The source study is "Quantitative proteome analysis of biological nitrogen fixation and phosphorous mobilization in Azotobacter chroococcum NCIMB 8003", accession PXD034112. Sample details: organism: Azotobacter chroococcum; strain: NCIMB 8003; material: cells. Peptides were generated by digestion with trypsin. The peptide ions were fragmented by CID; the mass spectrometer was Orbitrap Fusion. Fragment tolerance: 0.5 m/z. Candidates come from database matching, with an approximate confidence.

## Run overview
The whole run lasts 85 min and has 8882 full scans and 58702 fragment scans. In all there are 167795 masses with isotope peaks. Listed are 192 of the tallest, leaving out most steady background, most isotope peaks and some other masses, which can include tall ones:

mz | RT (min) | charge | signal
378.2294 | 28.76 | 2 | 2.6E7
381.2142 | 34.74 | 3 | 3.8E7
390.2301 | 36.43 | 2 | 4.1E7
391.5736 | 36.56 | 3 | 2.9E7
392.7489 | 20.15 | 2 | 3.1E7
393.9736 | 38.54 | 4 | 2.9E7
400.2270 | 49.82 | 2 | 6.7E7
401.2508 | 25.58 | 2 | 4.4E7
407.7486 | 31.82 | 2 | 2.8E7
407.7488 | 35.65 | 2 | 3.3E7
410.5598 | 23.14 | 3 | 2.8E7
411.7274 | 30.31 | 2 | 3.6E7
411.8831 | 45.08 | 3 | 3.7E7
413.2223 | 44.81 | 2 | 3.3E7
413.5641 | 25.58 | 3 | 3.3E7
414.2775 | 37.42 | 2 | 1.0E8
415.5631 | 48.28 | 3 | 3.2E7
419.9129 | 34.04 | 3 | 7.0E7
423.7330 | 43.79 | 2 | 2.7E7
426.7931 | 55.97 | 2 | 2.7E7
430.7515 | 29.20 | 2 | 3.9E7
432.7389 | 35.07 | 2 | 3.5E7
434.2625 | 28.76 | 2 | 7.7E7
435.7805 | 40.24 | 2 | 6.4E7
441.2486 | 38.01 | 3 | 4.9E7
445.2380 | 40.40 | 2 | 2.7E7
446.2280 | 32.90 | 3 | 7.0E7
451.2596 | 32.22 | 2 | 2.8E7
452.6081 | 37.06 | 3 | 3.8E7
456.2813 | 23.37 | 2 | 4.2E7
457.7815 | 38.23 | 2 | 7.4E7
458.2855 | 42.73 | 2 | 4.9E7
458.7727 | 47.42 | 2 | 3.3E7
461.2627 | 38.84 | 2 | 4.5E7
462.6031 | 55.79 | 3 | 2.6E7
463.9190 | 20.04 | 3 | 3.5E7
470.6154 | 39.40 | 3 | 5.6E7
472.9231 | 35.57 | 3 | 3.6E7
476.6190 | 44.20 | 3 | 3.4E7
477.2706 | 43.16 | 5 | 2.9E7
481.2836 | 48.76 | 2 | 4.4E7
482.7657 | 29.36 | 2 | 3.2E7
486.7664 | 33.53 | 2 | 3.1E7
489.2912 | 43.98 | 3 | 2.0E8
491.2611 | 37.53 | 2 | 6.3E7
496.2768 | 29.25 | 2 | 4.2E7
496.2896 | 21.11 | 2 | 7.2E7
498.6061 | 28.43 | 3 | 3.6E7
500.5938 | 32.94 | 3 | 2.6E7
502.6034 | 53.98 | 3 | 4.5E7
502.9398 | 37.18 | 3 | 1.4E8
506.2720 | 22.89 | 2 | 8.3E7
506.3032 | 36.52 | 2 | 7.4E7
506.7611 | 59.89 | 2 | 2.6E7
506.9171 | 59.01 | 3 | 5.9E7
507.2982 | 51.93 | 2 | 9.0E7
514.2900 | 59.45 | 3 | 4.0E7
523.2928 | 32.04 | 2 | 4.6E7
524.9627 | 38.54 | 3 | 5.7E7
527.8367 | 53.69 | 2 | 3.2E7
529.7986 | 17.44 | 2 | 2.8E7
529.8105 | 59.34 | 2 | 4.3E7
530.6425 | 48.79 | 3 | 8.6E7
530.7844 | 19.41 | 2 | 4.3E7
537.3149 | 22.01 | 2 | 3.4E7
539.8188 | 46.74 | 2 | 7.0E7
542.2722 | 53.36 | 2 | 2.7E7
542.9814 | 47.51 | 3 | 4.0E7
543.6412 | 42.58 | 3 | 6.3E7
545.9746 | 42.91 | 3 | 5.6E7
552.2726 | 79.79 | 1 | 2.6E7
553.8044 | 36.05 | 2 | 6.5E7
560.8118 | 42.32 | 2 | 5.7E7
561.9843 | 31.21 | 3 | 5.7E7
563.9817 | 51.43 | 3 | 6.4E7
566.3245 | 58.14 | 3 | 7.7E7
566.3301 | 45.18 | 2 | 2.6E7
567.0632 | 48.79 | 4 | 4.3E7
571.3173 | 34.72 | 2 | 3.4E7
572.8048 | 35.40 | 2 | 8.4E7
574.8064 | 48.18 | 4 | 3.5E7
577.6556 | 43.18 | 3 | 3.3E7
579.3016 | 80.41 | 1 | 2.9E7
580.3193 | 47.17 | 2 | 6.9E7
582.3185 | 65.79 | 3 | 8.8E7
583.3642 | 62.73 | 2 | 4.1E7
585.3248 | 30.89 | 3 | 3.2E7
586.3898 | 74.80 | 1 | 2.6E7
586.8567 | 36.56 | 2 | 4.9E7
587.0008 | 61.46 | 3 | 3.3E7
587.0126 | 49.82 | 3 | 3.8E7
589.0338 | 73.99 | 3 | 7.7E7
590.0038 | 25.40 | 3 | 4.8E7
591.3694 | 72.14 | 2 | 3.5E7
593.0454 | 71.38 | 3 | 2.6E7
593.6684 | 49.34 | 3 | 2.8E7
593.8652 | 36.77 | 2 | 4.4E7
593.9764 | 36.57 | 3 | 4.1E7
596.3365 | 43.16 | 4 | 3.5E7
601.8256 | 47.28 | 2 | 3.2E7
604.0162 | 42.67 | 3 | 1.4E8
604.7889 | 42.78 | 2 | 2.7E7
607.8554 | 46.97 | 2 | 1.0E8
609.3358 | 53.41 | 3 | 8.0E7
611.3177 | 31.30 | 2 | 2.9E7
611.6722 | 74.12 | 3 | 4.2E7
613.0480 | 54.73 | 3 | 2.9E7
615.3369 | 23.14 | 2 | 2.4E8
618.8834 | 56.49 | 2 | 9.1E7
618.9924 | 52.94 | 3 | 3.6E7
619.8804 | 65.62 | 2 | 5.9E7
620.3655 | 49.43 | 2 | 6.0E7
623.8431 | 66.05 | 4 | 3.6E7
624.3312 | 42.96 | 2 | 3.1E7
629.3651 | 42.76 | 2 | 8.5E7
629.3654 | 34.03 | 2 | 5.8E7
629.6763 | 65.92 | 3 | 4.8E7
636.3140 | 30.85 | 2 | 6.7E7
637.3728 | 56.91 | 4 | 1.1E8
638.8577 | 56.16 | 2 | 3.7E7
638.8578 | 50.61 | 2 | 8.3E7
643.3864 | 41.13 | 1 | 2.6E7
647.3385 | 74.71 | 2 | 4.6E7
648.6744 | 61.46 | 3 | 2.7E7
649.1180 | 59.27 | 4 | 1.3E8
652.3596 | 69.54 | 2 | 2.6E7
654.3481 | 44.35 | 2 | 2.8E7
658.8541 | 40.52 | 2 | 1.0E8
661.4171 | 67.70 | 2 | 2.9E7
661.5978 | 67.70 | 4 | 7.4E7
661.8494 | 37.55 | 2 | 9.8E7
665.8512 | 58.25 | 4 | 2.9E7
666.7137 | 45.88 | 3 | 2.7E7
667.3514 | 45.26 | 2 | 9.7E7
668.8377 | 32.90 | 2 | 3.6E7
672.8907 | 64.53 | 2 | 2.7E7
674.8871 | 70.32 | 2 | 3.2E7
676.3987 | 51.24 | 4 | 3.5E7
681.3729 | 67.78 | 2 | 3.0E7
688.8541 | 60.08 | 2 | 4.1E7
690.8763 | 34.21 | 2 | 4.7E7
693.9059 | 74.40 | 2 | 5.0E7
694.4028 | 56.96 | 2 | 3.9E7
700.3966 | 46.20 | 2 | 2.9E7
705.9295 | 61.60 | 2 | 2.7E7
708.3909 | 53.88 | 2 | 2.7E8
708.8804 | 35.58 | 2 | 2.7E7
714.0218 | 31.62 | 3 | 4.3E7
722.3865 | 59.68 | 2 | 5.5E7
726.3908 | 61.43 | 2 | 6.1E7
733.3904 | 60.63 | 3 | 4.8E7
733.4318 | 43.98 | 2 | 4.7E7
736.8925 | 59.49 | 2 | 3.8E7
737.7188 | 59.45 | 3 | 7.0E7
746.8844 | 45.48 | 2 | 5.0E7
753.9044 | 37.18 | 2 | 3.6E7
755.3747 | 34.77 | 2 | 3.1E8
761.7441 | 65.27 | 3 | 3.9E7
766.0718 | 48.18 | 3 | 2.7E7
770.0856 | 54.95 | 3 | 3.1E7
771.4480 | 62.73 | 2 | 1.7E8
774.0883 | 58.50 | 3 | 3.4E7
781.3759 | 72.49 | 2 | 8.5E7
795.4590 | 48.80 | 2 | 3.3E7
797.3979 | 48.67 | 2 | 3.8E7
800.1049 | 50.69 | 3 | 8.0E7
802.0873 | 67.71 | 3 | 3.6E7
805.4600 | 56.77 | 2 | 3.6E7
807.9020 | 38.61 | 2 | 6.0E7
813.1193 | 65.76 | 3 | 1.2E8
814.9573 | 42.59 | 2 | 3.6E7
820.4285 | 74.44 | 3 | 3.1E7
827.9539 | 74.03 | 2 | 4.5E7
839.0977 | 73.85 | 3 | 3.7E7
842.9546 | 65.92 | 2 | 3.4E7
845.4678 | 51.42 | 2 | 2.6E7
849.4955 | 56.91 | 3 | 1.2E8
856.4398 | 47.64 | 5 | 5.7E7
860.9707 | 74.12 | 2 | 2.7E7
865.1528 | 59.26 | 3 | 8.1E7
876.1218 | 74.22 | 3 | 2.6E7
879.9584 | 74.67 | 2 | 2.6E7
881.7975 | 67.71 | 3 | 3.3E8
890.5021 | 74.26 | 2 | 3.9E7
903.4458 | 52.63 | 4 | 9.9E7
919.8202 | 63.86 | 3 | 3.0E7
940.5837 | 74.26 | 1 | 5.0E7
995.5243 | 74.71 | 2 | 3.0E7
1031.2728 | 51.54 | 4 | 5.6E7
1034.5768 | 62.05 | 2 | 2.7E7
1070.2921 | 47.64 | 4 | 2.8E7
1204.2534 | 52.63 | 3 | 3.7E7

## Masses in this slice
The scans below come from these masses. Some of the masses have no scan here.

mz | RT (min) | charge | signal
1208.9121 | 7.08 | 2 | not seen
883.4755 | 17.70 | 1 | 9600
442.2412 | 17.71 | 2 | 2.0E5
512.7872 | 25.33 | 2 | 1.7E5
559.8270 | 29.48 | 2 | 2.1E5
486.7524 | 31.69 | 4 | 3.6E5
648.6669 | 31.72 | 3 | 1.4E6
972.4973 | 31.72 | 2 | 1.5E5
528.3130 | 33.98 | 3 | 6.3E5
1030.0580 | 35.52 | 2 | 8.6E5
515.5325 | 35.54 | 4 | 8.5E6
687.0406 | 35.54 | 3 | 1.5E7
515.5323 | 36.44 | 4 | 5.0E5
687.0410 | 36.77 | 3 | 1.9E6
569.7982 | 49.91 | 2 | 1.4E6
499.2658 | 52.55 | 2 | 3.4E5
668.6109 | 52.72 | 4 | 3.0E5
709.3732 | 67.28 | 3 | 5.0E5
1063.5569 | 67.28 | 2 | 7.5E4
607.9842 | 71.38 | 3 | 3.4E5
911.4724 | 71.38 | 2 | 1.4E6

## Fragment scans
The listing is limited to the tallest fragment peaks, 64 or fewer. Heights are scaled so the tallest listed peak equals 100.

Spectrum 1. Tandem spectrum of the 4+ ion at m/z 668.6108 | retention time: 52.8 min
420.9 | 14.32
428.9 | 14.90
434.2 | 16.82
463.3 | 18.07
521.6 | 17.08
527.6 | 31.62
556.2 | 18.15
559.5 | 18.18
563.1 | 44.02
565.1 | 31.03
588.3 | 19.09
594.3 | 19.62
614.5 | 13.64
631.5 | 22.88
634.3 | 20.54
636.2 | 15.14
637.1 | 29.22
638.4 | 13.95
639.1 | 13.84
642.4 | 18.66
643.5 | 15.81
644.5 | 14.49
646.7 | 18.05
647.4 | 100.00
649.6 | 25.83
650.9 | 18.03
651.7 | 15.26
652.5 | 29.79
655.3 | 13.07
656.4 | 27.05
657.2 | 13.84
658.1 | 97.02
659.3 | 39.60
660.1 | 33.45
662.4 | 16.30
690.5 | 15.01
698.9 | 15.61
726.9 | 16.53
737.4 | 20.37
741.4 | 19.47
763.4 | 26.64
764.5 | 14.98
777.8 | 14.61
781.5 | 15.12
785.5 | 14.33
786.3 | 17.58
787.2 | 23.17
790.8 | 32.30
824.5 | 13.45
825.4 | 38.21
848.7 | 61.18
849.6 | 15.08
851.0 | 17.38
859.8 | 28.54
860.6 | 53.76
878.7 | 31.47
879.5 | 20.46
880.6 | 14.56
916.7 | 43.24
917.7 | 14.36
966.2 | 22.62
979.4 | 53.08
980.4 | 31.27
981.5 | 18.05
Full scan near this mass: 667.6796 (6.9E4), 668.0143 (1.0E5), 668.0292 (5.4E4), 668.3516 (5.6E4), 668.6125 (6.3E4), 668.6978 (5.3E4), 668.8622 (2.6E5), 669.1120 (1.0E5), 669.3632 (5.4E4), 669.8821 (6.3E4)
Ion assignments:
y3	434.2
y4	563.1
y5	662.4
y6	763.4
y8	979.4
y13++	786.3
y14++	859.8
y15++	916.7
y16++	966.2
y22+++	848.7
b5	556.2
b7	741.4
b8++	420.9
b12++	658.1
b14++	790.8
b14+++	527.6
b15+++	565.1
y6 iso1	764.5
y8 iso1	980.4
Putative peptide: KAINEGKVLFVDQHLSETVEQMR
Estimated probability: 0.99
Next best: n/a

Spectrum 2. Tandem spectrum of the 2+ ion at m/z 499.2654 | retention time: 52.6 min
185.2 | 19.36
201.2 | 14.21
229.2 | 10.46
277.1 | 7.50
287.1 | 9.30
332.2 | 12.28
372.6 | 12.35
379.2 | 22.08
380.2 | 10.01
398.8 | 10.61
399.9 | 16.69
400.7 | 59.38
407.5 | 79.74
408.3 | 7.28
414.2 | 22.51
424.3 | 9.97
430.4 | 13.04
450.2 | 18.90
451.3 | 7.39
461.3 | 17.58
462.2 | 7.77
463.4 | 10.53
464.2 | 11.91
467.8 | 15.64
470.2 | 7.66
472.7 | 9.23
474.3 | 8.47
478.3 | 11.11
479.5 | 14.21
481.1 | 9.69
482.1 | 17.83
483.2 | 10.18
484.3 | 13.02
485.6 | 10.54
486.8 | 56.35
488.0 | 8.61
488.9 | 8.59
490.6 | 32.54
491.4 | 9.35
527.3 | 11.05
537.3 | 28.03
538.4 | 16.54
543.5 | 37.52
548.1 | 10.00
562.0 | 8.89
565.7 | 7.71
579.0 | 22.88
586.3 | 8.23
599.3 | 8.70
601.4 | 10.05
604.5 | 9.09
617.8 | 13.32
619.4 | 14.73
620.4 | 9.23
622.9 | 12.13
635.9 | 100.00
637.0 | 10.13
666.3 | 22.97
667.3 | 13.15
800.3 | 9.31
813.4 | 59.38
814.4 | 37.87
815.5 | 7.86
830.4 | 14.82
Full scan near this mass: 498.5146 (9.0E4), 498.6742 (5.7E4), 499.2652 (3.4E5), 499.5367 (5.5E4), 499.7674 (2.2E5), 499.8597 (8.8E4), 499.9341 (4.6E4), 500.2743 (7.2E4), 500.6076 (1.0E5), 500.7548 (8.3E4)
Ion assignments:
y3	379.2
y4	450.2
y5	537.3
y6	666.3
y7	813.4
y7++	407.5
b2	185.2
b3	332.2
b4	461.3
b6	619.4
b6-H2O	601.4
prec-H2O++	490.6
y4 iso1	451.3
y6 iso1	667.3
y7 iso1	814.4
Putative peptide: ALFESAGFR
Estimated probability: 0.99
Next best: n/a

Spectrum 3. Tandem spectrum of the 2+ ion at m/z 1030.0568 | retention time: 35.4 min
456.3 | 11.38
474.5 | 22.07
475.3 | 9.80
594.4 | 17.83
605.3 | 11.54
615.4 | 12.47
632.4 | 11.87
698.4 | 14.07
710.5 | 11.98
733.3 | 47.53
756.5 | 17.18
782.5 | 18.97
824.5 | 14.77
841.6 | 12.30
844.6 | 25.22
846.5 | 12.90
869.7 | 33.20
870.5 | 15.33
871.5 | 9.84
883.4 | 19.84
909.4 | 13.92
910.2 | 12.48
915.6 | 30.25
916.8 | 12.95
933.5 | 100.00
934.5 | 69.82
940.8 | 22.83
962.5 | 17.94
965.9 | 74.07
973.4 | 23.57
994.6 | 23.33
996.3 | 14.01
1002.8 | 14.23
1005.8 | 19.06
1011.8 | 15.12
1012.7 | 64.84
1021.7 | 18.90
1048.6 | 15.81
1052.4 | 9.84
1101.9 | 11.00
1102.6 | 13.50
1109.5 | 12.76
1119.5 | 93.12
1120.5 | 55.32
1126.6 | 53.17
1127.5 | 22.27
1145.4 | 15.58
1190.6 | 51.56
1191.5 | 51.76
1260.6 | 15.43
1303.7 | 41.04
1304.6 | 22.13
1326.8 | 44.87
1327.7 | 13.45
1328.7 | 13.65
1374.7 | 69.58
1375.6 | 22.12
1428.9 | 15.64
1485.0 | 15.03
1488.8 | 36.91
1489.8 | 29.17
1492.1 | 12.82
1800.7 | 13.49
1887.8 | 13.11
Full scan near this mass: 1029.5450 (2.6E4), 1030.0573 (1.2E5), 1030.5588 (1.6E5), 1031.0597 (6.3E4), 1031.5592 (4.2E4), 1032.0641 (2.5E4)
Ion assignments:
y5	474.5
y7	632.4
y8	733.3
y9	846.5
y10	933.5
y11	1048.6
y12	1119.5
y13	1190.6
y14	1303.7
y15	1374.7
y16	1488.8
y19++	909.4
y20++	965.9
b7	756.5
b8	869.7
b10	1011.8
b11	1126.6
b13	1326.8
b15	1485.0
y5-H2O	456.3
y7-NH3	615.4
y12-NH3	1102.6
b10-NH3	994.6
b11-NH3	1109.5
a8	841.6
y10 iso1	934.5
y12 iso1	1120.5
b11 iso1	1127.5
y14 iso1	1304.6
b13 iso1	1327.7
y15 iso1	1375.6
y16 iso1	1489.8
Putative peptide: KIAEENAIAADSITGTGKGGR
Estimated probability: 0.50
Next best: KIAEENALAADSITGTGKGGR - 0.50
Mass alone cannot separate the I and L versions.

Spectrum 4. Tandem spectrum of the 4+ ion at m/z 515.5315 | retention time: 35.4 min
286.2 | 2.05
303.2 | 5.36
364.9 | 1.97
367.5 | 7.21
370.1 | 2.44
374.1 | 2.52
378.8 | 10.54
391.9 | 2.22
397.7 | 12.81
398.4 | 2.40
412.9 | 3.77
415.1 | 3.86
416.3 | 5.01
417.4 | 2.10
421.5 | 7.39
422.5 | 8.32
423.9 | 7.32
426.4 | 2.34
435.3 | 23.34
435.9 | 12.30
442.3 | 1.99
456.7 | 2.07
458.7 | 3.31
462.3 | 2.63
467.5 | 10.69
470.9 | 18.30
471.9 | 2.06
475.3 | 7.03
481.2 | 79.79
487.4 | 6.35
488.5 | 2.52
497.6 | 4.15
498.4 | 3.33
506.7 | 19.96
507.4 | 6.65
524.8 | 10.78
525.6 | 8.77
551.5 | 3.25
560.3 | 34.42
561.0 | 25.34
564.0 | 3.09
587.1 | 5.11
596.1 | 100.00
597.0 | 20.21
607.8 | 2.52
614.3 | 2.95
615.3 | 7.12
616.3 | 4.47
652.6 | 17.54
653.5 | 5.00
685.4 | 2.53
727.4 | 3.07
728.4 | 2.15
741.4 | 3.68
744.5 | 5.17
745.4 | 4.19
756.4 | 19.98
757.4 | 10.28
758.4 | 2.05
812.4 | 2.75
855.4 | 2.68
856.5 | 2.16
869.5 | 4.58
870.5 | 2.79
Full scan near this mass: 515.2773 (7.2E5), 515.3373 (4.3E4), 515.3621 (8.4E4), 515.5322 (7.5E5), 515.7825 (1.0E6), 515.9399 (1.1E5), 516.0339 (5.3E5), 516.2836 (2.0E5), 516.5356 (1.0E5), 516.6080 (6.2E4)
Ion assignments:
y10++	467.5
y11++	524.8
y12++	560.3
y13++	596.1
y13+++	397.7
y14++	652.6
b4	442.3
b6	685.4
b7	756.4
b7++	378.8
b8	869.5
b9++	470.9
b10++	506.7
b8++ or y14+++	435.3
b7 iso1	757.4
b8 iso1	870.5
Putative peptide: KIAEENAIAADSITGTGKGGR
Estimated probability: 0.50
Next best: KIAEENALAADSITGTGKGGR - 0.50
Mass alone cannot separate the I and L versions.

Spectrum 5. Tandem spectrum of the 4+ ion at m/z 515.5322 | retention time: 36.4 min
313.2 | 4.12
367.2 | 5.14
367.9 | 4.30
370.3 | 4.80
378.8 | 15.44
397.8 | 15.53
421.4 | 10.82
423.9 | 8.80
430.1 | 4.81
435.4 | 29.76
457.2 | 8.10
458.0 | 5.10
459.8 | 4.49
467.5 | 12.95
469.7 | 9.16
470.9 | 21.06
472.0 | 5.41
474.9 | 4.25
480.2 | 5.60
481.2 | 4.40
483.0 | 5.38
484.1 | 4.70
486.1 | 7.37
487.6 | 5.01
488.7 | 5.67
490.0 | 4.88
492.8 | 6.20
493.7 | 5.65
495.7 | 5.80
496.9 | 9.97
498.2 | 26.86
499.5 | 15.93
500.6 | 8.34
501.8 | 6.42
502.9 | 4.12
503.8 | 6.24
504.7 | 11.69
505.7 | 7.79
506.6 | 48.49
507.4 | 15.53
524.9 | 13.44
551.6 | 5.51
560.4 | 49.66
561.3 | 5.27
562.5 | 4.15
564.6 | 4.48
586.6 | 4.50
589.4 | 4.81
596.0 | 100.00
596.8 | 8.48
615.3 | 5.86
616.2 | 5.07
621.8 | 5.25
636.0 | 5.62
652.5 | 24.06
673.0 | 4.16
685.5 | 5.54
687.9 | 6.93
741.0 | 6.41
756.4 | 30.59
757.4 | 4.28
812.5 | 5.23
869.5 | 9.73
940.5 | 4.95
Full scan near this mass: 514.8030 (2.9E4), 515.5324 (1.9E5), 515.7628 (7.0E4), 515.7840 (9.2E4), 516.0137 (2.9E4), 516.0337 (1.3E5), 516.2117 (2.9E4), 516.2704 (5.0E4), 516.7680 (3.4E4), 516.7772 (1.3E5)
Ion assignments:
y9++	423.9
y10++	467.5
y11++	524.9
y12++	560.4
y13++	596.0
y13+++	397.8
y14++	652.5
y15++	687.9
b3	313.2
b6	685.5
b7	756.4
b7++	378.8
b8	869.5
b9	940.5
b9++	470.9
b10++	506.6
y5-NH3	457.2
b8++ or y14+++	435.4
b7 iso1	757.4
Putative peptide: KIAEENAIAADSITGTGKGGR
Estimated probability: 0.50
Next best: KIAEENALAADSITGTGKGGR - 0.50
Mass alone cannot separate the I and L versions.

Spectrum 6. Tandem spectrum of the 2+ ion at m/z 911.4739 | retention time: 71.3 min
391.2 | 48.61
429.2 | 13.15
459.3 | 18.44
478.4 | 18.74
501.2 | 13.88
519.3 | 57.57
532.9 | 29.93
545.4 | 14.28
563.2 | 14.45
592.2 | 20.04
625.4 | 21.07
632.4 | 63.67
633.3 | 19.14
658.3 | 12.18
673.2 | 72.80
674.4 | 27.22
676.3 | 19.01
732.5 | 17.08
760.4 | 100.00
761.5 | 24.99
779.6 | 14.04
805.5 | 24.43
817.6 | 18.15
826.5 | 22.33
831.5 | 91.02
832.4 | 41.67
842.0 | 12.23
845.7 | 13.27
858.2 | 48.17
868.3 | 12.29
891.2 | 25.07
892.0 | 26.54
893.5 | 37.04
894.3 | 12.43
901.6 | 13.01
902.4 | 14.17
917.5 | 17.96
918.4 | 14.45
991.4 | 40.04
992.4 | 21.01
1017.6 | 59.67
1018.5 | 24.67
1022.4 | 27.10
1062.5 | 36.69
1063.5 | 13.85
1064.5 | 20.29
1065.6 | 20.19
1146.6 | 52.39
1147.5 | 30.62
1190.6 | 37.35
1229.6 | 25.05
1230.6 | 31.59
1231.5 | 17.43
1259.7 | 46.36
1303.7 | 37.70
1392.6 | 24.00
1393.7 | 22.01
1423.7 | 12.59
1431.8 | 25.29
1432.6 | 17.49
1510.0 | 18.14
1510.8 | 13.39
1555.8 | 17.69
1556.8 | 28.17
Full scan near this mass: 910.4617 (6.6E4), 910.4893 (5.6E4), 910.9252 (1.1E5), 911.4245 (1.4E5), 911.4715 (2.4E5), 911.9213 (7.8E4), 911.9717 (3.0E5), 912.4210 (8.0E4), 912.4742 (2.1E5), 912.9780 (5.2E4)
Ion assignments:
y3	391.2
y4	519.3
y5	632.4
y6	760.4
y7	831.5
y8	1017.6
y9	1146.6
y10	1259.7
b6	563.2
b7	676.3
b8	805.5
b9	991.4
b10	1062.5
b11	1190.6
b12	1303.7
b13	1431.8
b6-H2O	545.4
b7-H2O	658.3
prec-H2O++	902.4
y5 iso1	633.3
y6 iso1	761.5
y7 iso1	832.4
b9 iso1	992.4
y8 iso1	1018.5
b10 iso1	1063.5
y9 iso1	1147.5
b13 iso1	1432.6
Putative peptide: AGAISYLEWAQLQSER
Estimated probability: 0.99
Next best: n/a

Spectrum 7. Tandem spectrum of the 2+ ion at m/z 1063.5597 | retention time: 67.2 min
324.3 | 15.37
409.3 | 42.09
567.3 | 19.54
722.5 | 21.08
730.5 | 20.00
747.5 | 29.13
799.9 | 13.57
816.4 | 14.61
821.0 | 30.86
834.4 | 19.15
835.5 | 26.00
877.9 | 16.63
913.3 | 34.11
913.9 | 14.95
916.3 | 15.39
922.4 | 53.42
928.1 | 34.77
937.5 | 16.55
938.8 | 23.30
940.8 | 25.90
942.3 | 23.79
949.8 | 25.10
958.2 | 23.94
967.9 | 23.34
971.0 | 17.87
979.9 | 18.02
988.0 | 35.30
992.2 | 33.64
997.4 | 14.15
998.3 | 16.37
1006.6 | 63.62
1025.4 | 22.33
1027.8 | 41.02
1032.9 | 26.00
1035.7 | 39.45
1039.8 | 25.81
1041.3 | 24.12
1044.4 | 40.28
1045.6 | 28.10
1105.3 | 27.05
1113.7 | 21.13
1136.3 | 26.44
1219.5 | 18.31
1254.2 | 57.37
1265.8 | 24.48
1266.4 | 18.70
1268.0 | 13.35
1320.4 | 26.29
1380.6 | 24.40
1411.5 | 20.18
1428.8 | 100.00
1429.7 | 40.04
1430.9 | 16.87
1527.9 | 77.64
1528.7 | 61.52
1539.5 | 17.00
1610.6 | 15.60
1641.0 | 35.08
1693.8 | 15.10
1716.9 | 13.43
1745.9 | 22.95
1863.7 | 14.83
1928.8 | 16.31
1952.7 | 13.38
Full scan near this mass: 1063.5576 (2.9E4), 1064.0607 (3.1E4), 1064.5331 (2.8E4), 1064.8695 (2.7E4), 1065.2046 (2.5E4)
Ion assignments:
y3	409.3
y7	835.5
y8	922.4
y9	1035.7
y11	1265.8
y12	1428.8
y13	1527.9
y14	1641.0
y14++	821.0
y15++	877.9
y16++	913.3
y12 iso1	1429.7
Putative peptide: GEDALIVYDDLSKQAVAYR
Estimated probability: 0.95
Next best: n/a

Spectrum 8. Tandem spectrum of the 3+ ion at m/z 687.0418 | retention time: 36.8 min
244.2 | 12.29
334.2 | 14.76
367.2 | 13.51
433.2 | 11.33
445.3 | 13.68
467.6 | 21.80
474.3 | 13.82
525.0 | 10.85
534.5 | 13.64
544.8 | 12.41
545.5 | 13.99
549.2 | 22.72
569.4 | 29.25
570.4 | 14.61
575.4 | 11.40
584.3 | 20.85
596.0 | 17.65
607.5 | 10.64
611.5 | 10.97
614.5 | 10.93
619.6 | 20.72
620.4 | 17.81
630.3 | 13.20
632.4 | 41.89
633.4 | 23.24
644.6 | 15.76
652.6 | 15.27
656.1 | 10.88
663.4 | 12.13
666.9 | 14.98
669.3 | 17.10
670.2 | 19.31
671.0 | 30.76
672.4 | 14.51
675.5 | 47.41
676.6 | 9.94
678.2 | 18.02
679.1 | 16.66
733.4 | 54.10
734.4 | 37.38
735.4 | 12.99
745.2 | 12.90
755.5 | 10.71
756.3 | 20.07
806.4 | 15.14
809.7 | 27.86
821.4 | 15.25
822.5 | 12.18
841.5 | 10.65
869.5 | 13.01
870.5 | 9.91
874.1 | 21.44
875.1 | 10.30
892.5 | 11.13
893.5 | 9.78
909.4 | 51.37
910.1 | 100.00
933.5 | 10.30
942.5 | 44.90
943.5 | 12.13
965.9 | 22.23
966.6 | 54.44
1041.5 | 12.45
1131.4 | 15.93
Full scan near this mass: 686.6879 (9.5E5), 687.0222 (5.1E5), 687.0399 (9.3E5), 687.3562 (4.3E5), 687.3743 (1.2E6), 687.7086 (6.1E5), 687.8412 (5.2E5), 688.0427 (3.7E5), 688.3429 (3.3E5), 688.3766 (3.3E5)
Ion assignments:
y5	474.3
y6	575.4
y7	632.4
y8	733.4
y10	933.5
y10++	467.6
y11++	525.0
y13++	596.0
y14++	652.6
y16++	745.2
y17++	809.7
y18++	874.1
y19++	909.4
b7	756.3
b8	869.5
b12++	607.5
Putative peptide: KIAEENAIAADSITGTGKGGR
Estimated probability: 0.50
Next best: KIAEENALAADSITGTGKGGR - 0.50
Mass alone cannot separate the I and L versions.

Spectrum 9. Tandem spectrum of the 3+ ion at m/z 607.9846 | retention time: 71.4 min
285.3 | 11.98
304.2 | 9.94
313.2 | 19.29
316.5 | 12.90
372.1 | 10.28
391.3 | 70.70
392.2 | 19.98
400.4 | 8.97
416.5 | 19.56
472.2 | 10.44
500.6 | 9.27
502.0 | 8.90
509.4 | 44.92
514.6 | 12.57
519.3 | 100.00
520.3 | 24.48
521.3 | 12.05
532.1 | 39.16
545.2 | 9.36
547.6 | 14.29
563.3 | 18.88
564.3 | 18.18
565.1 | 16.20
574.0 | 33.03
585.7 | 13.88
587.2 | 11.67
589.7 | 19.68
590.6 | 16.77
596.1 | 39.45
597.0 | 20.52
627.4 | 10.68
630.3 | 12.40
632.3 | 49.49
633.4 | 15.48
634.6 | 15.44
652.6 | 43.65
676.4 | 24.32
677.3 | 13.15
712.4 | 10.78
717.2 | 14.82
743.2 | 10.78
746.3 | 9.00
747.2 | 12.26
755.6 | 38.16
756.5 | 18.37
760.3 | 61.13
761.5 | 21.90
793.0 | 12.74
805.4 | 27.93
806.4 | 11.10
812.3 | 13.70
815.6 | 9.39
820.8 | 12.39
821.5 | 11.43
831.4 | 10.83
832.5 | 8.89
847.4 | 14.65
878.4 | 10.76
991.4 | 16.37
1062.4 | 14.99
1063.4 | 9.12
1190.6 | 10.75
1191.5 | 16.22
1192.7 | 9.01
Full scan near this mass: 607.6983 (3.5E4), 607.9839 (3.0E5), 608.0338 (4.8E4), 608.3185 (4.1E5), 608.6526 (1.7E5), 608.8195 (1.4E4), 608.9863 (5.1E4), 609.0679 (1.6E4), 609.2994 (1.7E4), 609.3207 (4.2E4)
Same neutral mass as scan 6, in a different charge state and at about the same time. Shared peaks include scan 6's b8, b9, b11, y3, y4, y5, y6 and y7.
Ion assignments:
y2	304.2
y3	391.3
y4	519.3
y5	632.3
y6	760.3
y7	831.4
y8++	509.4
y9++	574.0
y10++	630.3
y12++	755.6
y14++	847.4
b4	313.2
b5	400.4
b6	563.3
b7	676.4
b8	805.4
b9	991.4
b10++	532.1
b11	1190.6
b11++	596.1
b12++	652.6
b6-H2O	545.2
y3 iso1	392.2
y4 iso1	520.3
y5 iso1	633.4
b7 iso1	677.3
y6 iso1	761.5
b8 iso1	806.4
Putative peptide: AGAISYLEWAQLQSER
Estimated probability: 0.99
Next best: n/a

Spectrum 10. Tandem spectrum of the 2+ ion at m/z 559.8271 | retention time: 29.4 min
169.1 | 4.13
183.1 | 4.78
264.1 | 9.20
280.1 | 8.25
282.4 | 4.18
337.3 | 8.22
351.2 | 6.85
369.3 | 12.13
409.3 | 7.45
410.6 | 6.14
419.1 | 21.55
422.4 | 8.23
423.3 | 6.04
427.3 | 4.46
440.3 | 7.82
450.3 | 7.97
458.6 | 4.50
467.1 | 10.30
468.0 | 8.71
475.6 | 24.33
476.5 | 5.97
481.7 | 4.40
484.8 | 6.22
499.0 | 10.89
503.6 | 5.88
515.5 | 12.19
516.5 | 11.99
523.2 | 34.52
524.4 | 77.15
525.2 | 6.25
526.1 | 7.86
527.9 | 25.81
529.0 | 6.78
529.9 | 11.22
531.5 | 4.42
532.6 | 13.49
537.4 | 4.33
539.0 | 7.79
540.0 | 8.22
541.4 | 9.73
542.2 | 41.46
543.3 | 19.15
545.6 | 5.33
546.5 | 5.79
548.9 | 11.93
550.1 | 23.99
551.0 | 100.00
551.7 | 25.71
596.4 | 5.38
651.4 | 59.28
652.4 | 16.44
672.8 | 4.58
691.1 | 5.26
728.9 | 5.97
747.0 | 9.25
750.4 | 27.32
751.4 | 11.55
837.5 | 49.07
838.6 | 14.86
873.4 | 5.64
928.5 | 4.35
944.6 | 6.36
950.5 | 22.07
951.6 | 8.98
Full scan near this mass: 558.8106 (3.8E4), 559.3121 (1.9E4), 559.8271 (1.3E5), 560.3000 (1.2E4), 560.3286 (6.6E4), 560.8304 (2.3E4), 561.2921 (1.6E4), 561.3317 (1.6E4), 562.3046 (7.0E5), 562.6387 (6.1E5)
Ion assignments:
y3	409.3
y4	523.2
y5	651.4
y6	750.4
y7	837.5
y8	950.5
y9++	524.4
b2	169.1
b4	369.3
b6	596.4
b8	873.4
b9	944.6
y9-H2O++	515.5
b3-H2O	264.1
b4-H2O	351.2
b5-H2O	450.3
a5	440.3
prec-H2O++	551.0
y5 iso1	652.4
y6 iso1	751.4
y7 iso1	838.6
y8 iso1	951.6
Putative peptide: APLSVKNYAR
Estimated probability: 0.99
Next best: n/a

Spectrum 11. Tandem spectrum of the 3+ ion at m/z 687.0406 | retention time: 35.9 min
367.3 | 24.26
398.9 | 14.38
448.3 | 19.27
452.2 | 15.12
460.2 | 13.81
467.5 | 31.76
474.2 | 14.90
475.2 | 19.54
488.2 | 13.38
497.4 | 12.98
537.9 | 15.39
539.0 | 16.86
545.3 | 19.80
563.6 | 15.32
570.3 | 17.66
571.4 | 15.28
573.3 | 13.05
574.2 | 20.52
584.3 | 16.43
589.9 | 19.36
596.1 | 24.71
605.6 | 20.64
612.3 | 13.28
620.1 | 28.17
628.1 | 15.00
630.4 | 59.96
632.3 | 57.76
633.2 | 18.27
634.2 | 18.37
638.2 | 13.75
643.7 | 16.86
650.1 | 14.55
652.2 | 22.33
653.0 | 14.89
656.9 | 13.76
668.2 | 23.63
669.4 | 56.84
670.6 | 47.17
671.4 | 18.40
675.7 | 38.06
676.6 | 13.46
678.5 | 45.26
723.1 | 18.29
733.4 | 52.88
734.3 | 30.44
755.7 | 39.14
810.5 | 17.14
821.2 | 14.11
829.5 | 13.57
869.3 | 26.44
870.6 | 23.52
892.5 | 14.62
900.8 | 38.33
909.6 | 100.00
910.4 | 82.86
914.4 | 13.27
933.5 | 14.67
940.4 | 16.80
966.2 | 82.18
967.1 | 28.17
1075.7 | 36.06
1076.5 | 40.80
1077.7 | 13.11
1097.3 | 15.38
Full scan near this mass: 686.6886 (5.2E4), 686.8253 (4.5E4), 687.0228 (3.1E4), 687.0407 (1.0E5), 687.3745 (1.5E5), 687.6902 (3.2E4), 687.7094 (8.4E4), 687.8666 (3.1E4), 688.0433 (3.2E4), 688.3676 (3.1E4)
Ion assignments:
y5	474.2
y7	632.3
y8	733.4
y8++	367.3
y10	933.5
y10++	467.5
y13++	596.1
y19++	909.6
y20++	966.2
b8	869.3
b9	940.4
b19++	914.4
y7 iso1	633.2
y8 iso1	734.3
Putative peptide: KIAEENAIAADSITGTGKGGR
Estimated probability: 0.50
Next best: KIAEENALAADSITGTGKGGR - 0.50
Mass alone cannot separate the I and L versions.

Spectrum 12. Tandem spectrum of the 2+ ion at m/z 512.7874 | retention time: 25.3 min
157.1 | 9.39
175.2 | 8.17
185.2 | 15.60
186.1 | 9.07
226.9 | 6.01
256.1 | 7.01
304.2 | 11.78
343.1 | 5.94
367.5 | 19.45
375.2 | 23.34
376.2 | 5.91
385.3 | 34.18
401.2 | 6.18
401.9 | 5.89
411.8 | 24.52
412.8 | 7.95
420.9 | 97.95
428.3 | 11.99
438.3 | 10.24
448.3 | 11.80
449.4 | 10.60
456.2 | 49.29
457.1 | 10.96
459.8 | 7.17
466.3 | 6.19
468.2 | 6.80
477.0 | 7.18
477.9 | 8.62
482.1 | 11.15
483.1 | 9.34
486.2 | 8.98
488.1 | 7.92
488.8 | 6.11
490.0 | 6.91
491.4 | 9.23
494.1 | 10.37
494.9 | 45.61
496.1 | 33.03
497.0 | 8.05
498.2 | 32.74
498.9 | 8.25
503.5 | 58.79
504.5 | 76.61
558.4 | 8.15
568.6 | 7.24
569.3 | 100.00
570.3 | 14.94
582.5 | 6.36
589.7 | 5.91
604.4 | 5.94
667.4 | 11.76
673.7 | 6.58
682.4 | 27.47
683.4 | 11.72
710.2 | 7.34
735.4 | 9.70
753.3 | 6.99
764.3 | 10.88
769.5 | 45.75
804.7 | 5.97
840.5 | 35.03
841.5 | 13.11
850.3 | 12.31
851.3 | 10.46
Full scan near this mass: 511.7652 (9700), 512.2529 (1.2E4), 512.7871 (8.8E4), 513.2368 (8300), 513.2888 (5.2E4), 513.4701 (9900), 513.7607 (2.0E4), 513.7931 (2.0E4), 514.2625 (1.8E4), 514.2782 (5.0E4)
Ion assignments:
y1	175.2
y2	304.2
y3	375.2
y5	569.3
y6	682.4
y7	769.5
y7++	385.3
y8	840.5
y8++	420.9
b2	185.2
b3	256.1
b4	343.1
b9	850.3
b5-H2O	438.3
a5	428.3
y1-H2O or a2	157.1
prec-H2O++	503.5
y3 iso1	376.2
y5 iso1	570.3
y6 iso1	683.4
y8 iso1	841.5
Putative peptide: ALASLGHAER
Estimated probability: 0.99
Next best: n/a

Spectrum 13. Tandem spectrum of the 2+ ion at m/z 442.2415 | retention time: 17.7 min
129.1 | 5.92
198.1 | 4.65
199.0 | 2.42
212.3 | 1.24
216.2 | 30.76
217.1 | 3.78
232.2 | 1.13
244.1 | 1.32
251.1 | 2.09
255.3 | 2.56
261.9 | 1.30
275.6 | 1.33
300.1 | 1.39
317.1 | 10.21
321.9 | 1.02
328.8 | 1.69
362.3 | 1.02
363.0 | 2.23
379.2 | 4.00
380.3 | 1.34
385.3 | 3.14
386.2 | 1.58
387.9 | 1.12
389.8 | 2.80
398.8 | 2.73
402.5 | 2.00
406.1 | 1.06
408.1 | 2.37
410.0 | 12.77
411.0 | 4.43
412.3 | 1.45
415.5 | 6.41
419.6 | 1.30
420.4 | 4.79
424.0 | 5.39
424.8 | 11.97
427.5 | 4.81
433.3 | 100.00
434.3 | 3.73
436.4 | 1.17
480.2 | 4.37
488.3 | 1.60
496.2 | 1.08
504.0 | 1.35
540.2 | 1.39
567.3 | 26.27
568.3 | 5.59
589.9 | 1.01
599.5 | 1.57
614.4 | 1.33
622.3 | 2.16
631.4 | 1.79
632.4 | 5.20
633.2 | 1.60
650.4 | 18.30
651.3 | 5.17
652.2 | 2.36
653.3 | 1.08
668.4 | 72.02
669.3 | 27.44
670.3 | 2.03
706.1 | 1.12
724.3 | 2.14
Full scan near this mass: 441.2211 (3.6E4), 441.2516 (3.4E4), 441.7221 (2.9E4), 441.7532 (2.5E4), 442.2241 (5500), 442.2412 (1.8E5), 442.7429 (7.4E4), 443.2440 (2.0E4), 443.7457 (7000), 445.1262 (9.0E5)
Ion assignments:
y3	379.2
y4	480.2
y5	567.3
y6	668.4
y7++	398.8
b2	216.2
b3	317.1
y6-H2O	650.4
b2-H2O	198.1
prec-H2O++	433.3
y3 iso1	380.3
y5 iso1	568.3
y6 iso1	669.3
Putative peptide: SKTSTFGR
Estimated probability: 0.99
Next best: n/a

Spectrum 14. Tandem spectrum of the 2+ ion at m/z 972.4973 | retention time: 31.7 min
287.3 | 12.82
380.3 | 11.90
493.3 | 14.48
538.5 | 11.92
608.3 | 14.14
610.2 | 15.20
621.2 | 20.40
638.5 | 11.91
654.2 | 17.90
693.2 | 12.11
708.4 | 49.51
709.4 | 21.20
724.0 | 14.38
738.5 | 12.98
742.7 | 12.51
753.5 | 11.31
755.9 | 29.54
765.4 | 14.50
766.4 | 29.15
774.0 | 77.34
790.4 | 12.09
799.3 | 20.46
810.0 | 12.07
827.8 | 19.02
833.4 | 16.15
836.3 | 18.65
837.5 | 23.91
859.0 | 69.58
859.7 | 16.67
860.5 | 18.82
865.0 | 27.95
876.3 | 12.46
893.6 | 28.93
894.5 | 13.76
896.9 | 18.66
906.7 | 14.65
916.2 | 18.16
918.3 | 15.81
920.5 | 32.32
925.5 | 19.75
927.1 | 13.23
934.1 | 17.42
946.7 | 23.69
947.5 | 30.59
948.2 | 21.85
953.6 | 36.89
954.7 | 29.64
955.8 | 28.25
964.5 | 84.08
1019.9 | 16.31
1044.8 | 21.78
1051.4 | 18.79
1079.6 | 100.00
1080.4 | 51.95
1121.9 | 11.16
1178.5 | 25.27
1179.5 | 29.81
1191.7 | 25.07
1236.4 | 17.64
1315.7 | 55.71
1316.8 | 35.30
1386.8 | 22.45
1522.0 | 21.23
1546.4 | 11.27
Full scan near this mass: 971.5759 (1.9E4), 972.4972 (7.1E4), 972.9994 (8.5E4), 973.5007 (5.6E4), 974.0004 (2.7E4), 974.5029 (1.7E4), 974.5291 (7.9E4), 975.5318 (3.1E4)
Ion assignments:
y6	708.4
y7	836.3
y8	893.6
y9	964.5
y10	1079.6
y11	1178.5
y12	1315.7
y13	1386.8
y14++	774.0
y16++	859.0
b7	766.4
b10	1051.4
y9-NH3	947.5
b4-H2O	380.3
a7	738.5
a8	837.5
y6 iso1	709.4
y8 iso1	894.5
y10 iso1	1080.4
y12 iso1	1316.8
Putative peptide: NIGIC[Carbamidomethyl]AHVDAGKTTTTER
Estimated probability: 0.99
Next best: n/a

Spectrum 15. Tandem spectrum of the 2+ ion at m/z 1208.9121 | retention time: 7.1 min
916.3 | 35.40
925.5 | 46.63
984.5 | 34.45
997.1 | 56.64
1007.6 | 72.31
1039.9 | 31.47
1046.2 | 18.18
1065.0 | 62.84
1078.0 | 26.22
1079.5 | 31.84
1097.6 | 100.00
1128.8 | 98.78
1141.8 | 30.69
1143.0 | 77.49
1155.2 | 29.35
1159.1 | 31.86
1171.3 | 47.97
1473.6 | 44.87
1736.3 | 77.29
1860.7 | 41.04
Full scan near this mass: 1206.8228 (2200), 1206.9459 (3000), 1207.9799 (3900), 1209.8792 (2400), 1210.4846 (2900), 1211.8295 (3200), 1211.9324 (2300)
Ion assignments: no assignments
Putative peptide: none found

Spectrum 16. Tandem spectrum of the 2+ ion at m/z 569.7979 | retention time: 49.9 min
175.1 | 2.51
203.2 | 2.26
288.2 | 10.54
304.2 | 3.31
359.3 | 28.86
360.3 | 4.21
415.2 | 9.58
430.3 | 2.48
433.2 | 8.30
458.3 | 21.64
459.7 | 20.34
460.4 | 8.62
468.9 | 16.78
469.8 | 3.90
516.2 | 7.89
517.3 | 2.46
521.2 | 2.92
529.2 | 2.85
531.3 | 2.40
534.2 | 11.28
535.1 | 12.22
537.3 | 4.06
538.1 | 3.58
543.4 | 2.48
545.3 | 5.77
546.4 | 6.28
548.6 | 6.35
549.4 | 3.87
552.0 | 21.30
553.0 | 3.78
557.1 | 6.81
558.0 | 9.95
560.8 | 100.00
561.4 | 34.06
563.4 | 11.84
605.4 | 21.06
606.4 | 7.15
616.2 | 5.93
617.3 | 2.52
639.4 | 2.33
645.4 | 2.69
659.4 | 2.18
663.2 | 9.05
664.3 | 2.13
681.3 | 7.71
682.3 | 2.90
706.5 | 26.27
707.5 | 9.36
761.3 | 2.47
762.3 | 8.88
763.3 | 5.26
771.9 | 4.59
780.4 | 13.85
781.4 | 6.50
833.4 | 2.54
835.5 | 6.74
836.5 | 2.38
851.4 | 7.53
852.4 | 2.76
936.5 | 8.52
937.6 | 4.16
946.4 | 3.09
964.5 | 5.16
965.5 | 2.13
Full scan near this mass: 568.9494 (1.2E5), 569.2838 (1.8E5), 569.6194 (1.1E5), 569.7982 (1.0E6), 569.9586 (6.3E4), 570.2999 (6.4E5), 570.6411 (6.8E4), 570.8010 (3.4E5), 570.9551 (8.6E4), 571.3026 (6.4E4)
Ion assignments:
y2	288.2
y3	359.3
y4	458.3
y5	605.4
y6	706.5
y7	835.5
y8	936.5
y8++	468.9
b2	203.2
b3	304.2
b4	433.2
b5	534.2
b6	681.3
b7	780.4
b8	851.4
b9	964.5
b4-H2O	415.2
b5-H2O	516.2
b6-H2O	663.2
b7-H2O	762.3
b8-H2O	833.4
b9-H2O	946.4
prec-H2O++	560.8
y3 iso1	360.3
b5-H2O iso1	517.3
y5 iso1	606.4
b6-H2O iso1	664.3
b6 iso1	682.3
y6 iso1	707.5
b7-H2O iso1	763.3
b7 iso1	781.4
y7 iso1	836.5
b8 iso1	852.4
y8 iso1	937.6
b9 iso1	965.5
Putative peptide: SDTETFVALR
Estimated probability: 0.99
Next best: n/a

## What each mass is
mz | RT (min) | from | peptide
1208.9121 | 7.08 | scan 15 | unassigned
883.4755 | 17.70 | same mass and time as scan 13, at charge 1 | SKTSTFGR
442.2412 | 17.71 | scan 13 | SKTSTFGR
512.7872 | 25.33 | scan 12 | ALASLGHAER
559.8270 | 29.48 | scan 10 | APLSVKNYAR
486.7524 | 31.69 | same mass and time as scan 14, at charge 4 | NIGIC[Carbamidomethyl]AHVDAGKTTTTER
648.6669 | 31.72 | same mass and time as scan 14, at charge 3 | NIGIC[Carbamidomethyl]AHVDAGKTTTTER
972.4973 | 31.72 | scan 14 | NIGIC[Carbamidomethyl]AHVDAGKTTTTER
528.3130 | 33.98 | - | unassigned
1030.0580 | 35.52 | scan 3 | KIAEENAIAADSITGTGKGGR (I or L uncertain)
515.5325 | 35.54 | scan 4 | KIAEENAIAADSITGTGKGGR (I or L uncertain)
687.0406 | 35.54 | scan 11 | KIAEENAIAADSITGTGKGGR (I or L uncertain)
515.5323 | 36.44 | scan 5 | KIAEENAIAADSITGTGKGGR (I or L uncertain)
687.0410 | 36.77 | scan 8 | KIAEENAIAADSITGTGKGGR (I or L uncertain)
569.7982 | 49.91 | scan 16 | SDTETFVALR
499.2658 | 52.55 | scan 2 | ALFESAGFR
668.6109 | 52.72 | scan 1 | KAINEGKVLFVDQHLSETVEQMR
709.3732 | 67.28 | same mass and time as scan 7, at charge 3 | GEDALIVYDDLSKQAVAYR
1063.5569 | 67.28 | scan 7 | GEDALIVYDDLSKQAVAYR
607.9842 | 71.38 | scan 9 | AGAISYLEWAQLQSER
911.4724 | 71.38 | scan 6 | AGAISYLEWAQLQSER